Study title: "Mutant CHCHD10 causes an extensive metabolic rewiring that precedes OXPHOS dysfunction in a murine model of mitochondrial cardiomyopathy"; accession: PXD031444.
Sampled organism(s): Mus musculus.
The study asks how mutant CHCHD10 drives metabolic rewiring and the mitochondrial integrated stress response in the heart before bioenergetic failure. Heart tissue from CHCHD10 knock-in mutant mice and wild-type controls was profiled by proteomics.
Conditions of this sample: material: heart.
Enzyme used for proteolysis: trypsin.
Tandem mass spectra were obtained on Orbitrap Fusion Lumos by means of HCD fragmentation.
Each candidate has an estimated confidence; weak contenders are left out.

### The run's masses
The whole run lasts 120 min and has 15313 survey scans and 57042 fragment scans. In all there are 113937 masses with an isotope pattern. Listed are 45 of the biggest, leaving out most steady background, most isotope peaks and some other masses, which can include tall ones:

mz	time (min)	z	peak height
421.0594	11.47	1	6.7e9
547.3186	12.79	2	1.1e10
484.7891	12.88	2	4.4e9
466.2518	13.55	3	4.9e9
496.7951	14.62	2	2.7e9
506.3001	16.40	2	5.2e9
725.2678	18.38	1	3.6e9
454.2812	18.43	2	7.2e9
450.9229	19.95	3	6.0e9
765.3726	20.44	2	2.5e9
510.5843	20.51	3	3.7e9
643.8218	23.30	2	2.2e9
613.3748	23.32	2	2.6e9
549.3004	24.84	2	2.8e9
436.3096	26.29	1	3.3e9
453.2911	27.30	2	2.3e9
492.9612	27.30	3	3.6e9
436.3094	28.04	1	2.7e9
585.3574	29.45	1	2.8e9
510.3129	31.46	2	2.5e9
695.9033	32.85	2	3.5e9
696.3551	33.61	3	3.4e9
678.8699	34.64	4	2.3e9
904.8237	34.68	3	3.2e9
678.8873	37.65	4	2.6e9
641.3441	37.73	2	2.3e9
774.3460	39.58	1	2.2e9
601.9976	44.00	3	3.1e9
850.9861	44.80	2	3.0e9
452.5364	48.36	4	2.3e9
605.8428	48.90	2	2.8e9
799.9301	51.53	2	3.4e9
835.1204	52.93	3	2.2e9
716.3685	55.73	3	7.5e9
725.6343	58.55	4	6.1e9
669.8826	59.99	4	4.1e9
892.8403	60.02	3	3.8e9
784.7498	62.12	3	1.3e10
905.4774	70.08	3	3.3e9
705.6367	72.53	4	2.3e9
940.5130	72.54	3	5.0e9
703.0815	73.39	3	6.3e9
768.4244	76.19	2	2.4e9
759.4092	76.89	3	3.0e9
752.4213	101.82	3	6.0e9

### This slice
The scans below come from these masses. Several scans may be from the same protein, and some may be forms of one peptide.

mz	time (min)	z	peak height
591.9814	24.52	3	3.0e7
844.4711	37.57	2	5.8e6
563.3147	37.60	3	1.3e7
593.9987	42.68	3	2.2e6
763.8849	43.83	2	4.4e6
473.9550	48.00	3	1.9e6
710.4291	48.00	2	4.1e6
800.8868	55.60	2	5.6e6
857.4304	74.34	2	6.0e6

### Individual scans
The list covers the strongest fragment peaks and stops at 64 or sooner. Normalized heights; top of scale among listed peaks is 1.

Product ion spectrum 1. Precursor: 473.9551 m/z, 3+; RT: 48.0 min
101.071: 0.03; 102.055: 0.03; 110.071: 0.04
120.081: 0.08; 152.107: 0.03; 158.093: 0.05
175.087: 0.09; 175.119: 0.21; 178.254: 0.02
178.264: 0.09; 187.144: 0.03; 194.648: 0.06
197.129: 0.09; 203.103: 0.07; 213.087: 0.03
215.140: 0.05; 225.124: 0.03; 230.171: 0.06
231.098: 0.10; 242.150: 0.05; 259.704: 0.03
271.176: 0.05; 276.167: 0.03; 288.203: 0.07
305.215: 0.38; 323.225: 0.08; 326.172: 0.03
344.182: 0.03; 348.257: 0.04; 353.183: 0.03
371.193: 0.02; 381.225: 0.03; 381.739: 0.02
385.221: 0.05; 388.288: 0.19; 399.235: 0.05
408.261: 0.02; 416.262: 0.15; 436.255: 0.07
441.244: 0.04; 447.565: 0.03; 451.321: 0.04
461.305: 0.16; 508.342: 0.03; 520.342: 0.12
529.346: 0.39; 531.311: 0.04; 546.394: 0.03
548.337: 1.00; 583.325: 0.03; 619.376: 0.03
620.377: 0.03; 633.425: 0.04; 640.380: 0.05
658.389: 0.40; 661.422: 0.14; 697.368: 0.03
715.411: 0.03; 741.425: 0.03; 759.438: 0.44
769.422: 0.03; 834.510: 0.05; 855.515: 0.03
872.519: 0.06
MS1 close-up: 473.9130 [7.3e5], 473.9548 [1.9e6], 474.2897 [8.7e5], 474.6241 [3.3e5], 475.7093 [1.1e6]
Peptide call: DK(tmtpro)LTELQLR - secure, 99%
Protein: Transmembrane emp24 domain-containing protein 4 (Tmed4, Q8R1V4)
Ions assigned: 548.337 (b2) | 759.438 (y6) | 658.389 (y5) | 529.346 (y4) | 305.215 (cleaved tag) | 175.119 (y1) | 416.262 (y3) | 661.422 (b3) | 520.342 (a2) | 231.098 (int(TE)) | 197.129 (int(LT-H2O)) | 203.103 (int(TE-CO)) | 288.203 (y2) | 872.519 (y7) | 242.150 (int(LQ)) | 399.235 (y3-NH3) | 215.140 (int(LT)) | 640.380 (y5-H2O) | 271.176 (y2-NH3) | 158.093 (y1-NH3) | 531.311 (b2-NH3) | 633.425 (a3) | 187.144 (int(LT-CO)) | 353.183 (int(ELQ-H2O)) | 344.182 (int(LTE)) | 101.071 (Q immonium) | 213.087 (int(TE-H2O)) | 102.055 (E immonium) | 741.425 (y6-H2O) | 326.172 (int(LTE-H2O)) | 546.394 (int(K(tmtpro)L)) | 371.193 (int(ELQ)) | 381.739 (b4^2)

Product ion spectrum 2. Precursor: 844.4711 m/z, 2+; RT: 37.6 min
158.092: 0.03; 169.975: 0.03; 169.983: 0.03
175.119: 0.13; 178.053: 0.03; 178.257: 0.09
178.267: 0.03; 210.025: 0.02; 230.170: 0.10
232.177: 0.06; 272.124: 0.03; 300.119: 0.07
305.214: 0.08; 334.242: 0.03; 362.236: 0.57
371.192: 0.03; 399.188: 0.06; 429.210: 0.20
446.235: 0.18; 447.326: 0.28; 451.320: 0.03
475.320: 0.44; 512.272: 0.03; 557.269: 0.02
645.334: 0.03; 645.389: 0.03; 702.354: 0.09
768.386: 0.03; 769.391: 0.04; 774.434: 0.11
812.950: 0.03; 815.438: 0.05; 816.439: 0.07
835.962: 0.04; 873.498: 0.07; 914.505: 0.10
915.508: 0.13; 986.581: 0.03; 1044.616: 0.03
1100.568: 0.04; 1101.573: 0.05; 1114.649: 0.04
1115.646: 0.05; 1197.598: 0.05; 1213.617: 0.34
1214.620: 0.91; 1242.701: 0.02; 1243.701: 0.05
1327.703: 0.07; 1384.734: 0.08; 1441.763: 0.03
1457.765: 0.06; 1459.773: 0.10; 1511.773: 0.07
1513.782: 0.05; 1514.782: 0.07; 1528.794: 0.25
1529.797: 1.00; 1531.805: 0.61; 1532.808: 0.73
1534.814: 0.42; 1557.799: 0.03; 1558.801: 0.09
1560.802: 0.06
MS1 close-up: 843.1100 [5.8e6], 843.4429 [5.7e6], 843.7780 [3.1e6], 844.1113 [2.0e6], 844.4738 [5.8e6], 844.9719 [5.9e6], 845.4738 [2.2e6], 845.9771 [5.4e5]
Peptide call: (tmtpro)-GIP(ox)GEVLGAQP(ox)GTR - favoured, 75%; or something unlisted - outside chance, 25%
Protein: Collagen alpha-2(IV) chain (Col4a2, P08122), if the peptide is right
Ions assigned: 362.236 (b1) | 475.320 (b2) | 1213.617 (y12) | 447.326 (a2) | 429.210 (y4-NH3) | 446.235 (y4) | 175.119 (y1) | 774.434 (b5) | 914.505 (y9) | 702.354 (y7) | 305.214 (cleaved tag) | 300.119 (int(P(ox)GE)) | 873.498 (b6) | 399.188 (int(P(ox)GEV)) | 1101.573 (y11 isotope) | 1115.646 (b9 isotope) | 815.438 (y8) | 1100.568 (y11) | 835.962 (parent-NH3^2) | 1114.649 (b9) | 512.272 (int(P(ox)GEVL)) | 986.581 (b7) | 158.092 (y1-NH3) | 272.124 (int(P(ox)GT)) | 334.242 (a1) | 645.389 (b4) | 645.334 (y6) | 557.269 (y5-NH3) | 1242.701 (b10)

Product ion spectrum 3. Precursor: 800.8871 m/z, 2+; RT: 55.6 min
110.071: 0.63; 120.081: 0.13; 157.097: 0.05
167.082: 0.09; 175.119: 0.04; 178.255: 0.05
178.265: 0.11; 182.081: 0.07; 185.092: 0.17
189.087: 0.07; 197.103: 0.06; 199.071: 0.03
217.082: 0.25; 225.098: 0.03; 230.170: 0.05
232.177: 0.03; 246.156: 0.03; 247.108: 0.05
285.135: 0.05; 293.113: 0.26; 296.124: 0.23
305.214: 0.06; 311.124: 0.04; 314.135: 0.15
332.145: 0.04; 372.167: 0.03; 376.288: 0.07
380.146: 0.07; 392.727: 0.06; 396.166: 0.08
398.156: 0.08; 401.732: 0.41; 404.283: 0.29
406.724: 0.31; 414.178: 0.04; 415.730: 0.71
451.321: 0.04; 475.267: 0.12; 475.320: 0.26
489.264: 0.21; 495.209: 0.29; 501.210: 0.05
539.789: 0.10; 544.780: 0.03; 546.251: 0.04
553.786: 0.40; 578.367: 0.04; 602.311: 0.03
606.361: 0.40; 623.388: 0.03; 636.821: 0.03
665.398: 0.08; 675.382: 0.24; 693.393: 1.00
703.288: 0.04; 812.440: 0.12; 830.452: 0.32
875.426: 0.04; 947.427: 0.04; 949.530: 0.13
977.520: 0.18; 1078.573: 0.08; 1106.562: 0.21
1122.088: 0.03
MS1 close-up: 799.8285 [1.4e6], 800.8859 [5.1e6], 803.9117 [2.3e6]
Peptide call: (tmtpro)-VAMSHFEPSEY - secure, 99%
Protein: Aconitate hydratase, mitochondrial (Aco2, Q99KI0)
Ions assigned: 693.393 (b4) | 415.730 (b5^2) | 110.071 (H immonium) | 606.361 (b3) | 553.786 (b7^2) | 830.452 (b5) | 406.724 (b5-H2O^2) | 404.283 (b1) | 495.209 (y4) | 475.320 (b2) | 293.113 (y2-H2O) | 217.082 (int(SE)) | 675.382 (b4-H2O) | 296.124 (int(EPS-H2O)) | 1106.562 (b7) | 489.264 (b6^2) | 977.520 (b6) | 185.092 (int(PS)) | 314.135 (int(EPS)) | 949.530 (a6) | 120.081 (F immonium) | 812.440 (b5-H2O) | 167.082 (int(PS-H2O)) | 665.398 (a4) | 396.166 (int(HFE-H2O)) | 398.156 (y3) | 1078.573 (a7) | 376.288 (a1) | 380.146 (y3-H2O) | 182.081 (y1) | 189.087 (int(SE-CO)) | 305.214 (cleaved tag) | 197.103 (int(SH-CO)) | 157.097 (int(PS-CO)) | 501.210 (int(SHFE)) | 285.135 (int(HF)) | 414.178 (int(HFE)) | 578.367 (a3) | 311.124 (y2) | 544.780 (b7-H2O^2) | 199.071 (int(SE-H2O)) | 225.098 (int(SH)) | 372.167 (int(SHF)) | 602.311 (b8^2) | 636.821 (b9-H2O^2)

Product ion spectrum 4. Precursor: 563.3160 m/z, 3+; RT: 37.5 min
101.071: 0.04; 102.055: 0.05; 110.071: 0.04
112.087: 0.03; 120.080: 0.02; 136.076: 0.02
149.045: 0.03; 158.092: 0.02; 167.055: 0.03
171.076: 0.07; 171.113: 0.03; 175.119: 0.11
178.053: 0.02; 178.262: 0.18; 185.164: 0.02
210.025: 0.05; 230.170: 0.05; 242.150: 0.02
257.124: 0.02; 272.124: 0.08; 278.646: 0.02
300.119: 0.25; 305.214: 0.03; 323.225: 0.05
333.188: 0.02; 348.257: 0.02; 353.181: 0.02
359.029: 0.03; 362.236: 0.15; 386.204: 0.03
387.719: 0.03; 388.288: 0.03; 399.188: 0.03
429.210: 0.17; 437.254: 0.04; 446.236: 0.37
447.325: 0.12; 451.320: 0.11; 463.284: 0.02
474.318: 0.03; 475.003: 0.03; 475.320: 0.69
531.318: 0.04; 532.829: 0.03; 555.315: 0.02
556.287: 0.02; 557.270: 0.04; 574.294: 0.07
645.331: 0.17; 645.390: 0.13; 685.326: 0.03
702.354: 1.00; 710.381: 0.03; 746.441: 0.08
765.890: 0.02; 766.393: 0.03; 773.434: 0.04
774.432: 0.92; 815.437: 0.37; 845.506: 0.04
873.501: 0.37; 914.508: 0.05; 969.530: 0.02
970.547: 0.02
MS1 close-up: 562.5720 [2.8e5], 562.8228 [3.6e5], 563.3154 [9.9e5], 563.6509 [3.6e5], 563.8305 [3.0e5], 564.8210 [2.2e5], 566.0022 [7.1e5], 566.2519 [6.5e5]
Peptide call: (tmtpro)-GIP(ox)GEVLGAQP(ox)GTR - favoured, 75%; or something unlisted - outside chance, 25%
Protein: Collagen alpha-2(IV) chain (Col4a2, P08122), if the peptide is right
Ions assigned: 702.354 (y7) | 774.432 (b5) | 475.320 (b2) | 815.437 (y8) | 446.236 (y4) | 873.501 (b6) | 300.119 (int(P(ox)GE)) | 645.331 (y6) | 429.210 (y4-NH3) | 362.236 (b1) | 645.390 (b4) | 447.325 (a2) | 175.119 (y1) | 272.124 (int(P(ox)GT)) | 746.441 (a5) | 574.294 (y5) | 171.076 (int(P(ox)G)) | 102.055 (E immonium) | 914.508 (y9) | 101.071 (Q immonium) | 557.270 (y5-NH3) | 845.506 (a6) | 112.087 (R-NH3 immonium) | 305.214 (cleaved tag) | 399.188 (int(P(ox)GEV)) | 171.113 (int(LG)) | 685.326 (y7-NH3) | 158.092 (y1-NH3) | 242.150 (int(LGA)) | 333.188 (y3) | 278.646 (y5-H2O^2) | 257.124 (int(GAQ)) | 556.287 (y5-H2O)

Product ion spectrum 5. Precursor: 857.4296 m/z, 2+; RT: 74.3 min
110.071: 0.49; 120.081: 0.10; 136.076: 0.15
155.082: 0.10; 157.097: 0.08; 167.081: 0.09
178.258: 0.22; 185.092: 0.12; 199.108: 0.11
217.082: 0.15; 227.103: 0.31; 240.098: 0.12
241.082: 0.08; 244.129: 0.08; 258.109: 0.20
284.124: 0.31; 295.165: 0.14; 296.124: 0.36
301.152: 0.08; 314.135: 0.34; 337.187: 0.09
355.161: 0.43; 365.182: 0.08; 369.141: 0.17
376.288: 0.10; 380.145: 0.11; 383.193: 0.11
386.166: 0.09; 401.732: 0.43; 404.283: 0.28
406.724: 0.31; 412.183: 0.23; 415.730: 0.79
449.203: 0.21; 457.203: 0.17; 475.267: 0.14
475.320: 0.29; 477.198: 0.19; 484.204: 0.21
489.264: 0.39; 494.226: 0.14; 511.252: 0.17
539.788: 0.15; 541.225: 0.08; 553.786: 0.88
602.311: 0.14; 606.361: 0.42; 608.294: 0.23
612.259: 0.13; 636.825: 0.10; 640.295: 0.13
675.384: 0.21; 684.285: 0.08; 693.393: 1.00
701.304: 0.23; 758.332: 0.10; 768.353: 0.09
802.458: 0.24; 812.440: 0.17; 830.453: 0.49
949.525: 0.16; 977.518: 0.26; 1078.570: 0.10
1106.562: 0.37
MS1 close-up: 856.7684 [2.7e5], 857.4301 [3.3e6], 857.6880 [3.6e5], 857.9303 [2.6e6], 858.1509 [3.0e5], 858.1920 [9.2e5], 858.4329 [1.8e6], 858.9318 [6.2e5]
Relative to scan 3, the neutral mass is about 113.09 Da heavier. Recurring here: that scan's b3, b4, b5, b6, b6^2, b7, b7^2 and b8^2. Moved by the same mass: scan 3's y1 to 295.165 (y2 here), y4 to 608.294 (y5 here).
Peptide call: (tmtpro)-VAMSHFEPSEYI - secure, 99%
Protein: Aconitate hydratase, mitochondrial (Aco2, Q99KI0)
Ions assigned: 693.393 (b4) | 553.786 (b7^2) | 110.071 (H immonium) | 830.453 (b5) | 606.361 (b3) | 489.264 (b6^2) | 1106.562 (b7) | 296.124 (int(EPS-H2O)) | 314.135 (int(EPS)) | 227.103 (int(EP)) | 475.320 (b2) | 404.283 (b1) | 977.518 (b6) | 802.458 (a5) | 608.294 (y5) | 675.384 (b4-H2O) | 477.198 (int(PSEY)) | 812.440 (b5-H2O) | 949.525 (a6) | 217.082 (int(SE)) | 136.076 (Y immonium) | 295.165 (y2) | 602.311 (b8^2) | 185.092 (int(PS)) | 199.108 (int(EP-CO)) | 380.145 (int(SEY)) | 120.081 (F immonium) | 376.288 (a1) | 636.825 (b9-H2O^2) | 1078.570 (a7) | 167.081 (int(PS-H2O)) | 157.097 (int(PS-CO))

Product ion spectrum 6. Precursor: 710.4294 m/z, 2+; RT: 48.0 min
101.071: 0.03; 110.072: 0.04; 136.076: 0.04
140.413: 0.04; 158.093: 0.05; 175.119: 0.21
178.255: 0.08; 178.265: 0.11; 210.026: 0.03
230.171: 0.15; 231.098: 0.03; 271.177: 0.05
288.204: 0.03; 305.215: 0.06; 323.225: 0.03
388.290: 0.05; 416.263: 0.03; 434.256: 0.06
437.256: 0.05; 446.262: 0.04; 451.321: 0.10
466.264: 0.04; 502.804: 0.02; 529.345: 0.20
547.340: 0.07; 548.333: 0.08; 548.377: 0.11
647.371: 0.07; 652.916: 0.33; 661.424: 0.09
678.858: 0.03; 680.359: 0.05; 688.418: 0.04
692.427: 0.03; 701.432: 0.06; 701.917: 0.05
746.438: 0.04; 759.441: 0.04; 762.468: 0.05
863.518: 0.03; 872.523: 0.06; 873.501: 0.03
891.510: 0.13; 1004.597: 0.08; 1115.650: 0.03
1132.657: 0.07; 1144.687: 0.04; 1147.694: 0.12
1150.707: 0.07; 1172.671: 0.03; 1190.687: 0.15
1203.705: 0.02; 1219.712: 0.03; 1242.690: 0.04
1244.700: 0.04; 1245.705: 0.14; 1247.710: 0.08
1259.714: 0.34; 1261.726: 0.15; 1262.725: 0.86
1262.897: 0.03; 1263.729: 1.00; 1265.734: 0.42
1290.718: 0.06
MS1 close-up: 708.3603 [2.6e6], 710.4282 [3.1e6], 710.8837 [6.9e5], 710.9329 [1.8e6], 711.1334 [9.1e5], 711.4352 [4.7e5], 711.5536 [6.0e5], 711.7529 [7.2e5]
The same neutral mass as scan 1, in a different charge state and at about the same time. The peaks in common include scan 1's b2, b3, y1, y2, y3, y4, y6 and y7.
Peptide call: DK(tmtpro)LTELQLR - secure, 99%
Protein: Transmembrane emp24 domain-containing protein 4 (Tmed4, Q8R1V4)
Ions assigned: 652.916 (y8^2) | 175.119 (y1) | 529.345 (y4) | 891.510 (b5) | 661.424 (b3) | 548.333 (b2) | 1004.597 (b6) | 1132.657 (b7) | 701.432 (parent-H2O^2) | 305.215 (cleaved tag) | 872.523 (y7) | 701.917 (parent-NH3^2) | 271.177 (y2-NH3) | 158.093 (y1-NH3) | 437.256 (b5-H2O^2) | 762.468 (b4) | 446.262 (b5^2) | 759.441 (y6) | 288.204 (y2) | 101.071 (Q immonium) | 873.501 (b5-H2O) | 416.263 (y3) | 863.518 (a5) | 502.804 (b6^2)

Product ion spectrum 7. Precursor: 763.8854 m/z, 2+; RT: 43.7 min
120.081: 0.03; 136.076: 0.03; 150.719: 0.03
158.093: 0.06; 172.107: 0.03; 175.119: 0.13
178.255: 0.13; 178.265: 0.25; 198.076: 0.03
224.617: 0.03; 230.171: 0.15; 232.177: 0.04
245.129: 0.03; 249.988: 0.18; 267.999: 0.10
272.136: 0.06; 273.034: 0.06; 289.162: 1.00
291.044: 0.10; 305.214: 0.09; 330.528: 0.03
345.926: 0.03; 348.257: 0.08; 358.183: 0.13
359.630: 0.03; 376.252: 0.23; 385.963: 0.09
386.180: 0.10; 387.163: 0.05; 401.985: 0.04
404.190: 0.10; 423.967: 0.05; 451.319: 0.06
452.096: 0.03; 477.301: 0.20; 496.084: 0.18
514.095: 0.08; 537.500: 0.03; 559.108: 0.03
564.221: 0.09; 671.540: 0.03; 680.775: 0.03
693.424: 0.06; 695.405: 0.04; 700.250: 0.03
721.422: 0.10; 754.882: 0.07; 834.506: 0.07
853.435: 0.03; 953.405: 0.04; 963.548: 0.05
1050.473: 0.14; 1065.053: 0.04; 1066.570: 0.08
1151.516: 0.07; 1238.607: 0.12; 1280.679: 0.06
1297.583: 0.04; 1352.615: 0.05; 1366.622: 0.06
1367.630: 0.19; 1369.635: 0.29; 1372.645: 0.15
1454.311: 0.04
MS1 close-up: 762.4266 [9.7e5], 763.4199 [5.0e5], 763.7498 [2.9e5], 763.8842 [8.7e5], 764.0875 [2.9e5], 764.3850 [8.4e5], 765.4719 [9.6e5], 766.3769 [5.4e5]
Peptide call: (tmtpro)-ATPFIEC(cam)N(deam)GGR - secure, 99%
Protein: Collagen alpha-2(IV) chain (Col4a2, P08122)
Ions assigned: 289.162 (y3) | 376.252 (b1) | 477.301 (b2) | 1050.473 (y9) | 175.119 (y1) | 1238.607 (b8) | 721.422 (b4) | 386.180 (y4-H2O) | 404.190 (y4) | 305.214 (cleaved tag) | 564.221 (y5) | 348.257 (a1) | 754.882 (parent-H2O^2) | 834.506 (b5) | 1151.516 (y10) | 158.093 (y1-NH3) | 272.136 (y3-NH3) | 693.424 (a4) | 387.163 (y4-NH3) | 963.548 (b6) | 245.129 (int(PF)) | 120.081 (F immonium)

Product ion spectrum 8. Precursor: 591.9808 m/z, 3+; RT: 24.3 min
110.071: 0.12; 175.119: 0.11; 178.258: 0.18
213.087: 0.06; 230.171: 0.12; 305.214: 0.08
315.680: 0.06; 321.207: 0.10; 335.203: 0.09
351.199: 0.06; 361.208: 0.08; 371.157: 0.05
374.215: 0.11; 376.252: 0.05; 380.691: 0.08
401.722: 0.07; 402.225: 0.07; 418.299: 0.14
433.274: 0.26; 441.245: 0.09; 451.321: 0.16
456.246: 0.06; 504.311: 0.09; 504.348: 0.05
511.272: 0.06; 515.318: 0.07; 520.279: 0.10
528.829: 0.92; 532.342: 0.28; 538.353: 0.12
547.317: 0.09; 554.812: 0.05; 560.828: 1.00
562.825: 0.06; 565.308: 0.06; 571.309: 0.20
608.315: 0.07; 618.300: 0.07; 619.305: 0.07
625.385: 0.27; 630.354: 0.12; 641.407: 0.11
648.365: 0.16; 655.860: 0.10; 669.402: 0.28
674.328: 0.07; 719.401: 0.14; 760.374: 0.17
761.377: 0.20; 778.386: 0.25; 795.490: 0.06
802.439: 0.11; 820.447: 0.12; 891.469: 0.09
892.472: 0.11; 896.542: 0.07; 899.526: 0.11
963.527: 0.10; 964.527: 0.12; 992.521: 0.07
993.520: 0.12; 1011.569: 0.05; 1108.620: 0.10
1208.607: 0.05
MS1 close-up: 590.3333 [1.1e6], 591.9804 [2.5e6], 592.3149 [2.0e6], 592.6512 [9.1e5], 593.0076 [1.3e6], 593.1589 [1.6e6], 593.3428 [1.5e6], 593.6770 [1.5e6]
Peptide call: unknown

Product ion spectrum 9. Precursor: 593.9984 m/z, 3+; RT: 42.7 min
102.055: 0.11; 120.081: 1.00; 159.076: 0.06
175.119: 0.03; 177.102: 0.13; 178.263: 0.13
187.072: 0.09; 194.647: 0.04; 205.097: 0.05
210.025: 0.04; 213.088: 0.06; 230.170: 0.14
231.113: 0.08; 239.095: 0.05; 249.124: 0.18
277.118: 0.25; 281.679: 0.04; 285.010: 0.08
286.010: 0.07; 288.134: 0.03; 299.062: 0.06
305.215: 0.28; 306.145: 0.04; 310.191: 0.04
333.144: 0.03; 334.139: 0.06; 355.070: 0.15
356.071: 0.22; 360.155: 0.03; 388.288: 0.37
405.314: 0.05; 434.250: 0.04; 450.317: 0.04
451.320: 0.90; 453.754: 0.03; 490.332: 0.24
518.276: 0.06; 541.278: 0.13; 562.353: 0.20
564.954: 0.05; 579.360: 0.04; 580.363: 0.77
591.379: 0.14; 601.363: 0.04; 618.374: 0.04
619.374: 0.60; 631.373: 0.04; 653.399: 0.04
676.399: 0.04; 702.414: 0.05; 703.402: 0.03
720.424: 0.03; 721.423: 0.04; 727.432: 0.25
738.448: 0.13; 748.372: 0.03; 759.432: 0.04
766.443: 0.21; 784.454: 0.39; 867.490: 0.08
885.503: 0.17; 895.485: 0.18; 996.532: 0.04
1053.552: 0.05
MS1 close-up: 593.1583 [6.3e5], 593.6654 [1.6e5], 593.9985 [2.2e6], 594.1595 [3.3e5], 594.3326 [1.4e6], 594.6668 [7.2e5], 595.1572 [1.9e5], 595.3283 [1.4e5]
Peptide call: K(tmtpro)GEFETGFEK(tmtpro) - probable, 95%
Protein: Eukaryotic peptide chain release factor GTP-binding subunit ERF3A (Gspt1, Q8R050) (or a close relative)
Ions assigned: 120.081 (F immonium) | 451.320 (y1) | 580.363 (y2) | 619.374 (b3) | 784.454 (y4) | 305.215 (cleaved tag) | 277.118 (int(EF)) | 727.432 (y3) | 490.332 (b2) | 766.443 (b4) | 562.353 (y2-H2O) | 249.124 (int(EF-CO)) | 895.485 (b5) | 885.503 (y5) | 591.379 (a3) | 177.102 (int(GF-CO)) | 738.448 (a4) | 102.055 (E immonium) | 187.072 (int(GE)) | 867.490 (y5-H2O) | 518.276 (b7-H2O^2) | 334.139 (int(GEF)) | 159.076 (int(TG)) | 205.097 (int(GF)) | 405.314 (a1) | 1053.552 (b7) | 306.145 (int(TGF)) | 310.191 (b3^2) | 434.250 (y5-H2O^2) | 601.363 (b3-H2O) | 996.532 (b6) | 281.679 (y2-H2O^2) | 288.134 (int(TGF-H2O))

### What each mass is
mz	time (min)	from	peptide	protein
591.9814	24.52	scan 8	no label	-
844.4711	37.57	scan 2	(tmtpro)-GIP(ox)GEVLGAQP(ox)GTR (uncertain)	Col4a2, if the peptide is right
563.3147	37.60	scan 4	(tmtpro)-GIP(ox)GEVLGAQP(ox)GTR (uncertain)	Col4a2, if the peptide is right
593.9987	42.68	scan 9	K(tmtpro)GEFETGFEK(tmtpro)	Gspt1 (or a close relative)
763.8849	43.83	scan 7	(tmtpro)-ATPFIEC(cam)N(deam)GGR	Col4a2
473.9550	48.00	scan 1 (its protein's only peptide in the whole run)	DK(tmtpro)LTELQLR	Tmed4 (rests on one peptide)
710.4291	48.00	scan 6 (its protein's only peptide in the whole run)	DK(tmtpro)LTELQLR	Tmed4 (rests on one peptide)
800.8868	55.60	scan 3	(tmtpro)-VAMSHFEPSEY	Aco2
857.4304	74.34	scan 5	(tmtpro)-VAMSHFEPSEYI	Aco2

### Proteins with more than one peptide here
- Scans 3 and 5: 2 peptides of Aconitate hydratase, mitochondrial (Aco2, Q99KI0). These scans cover residues 32-43 of its 780 residues.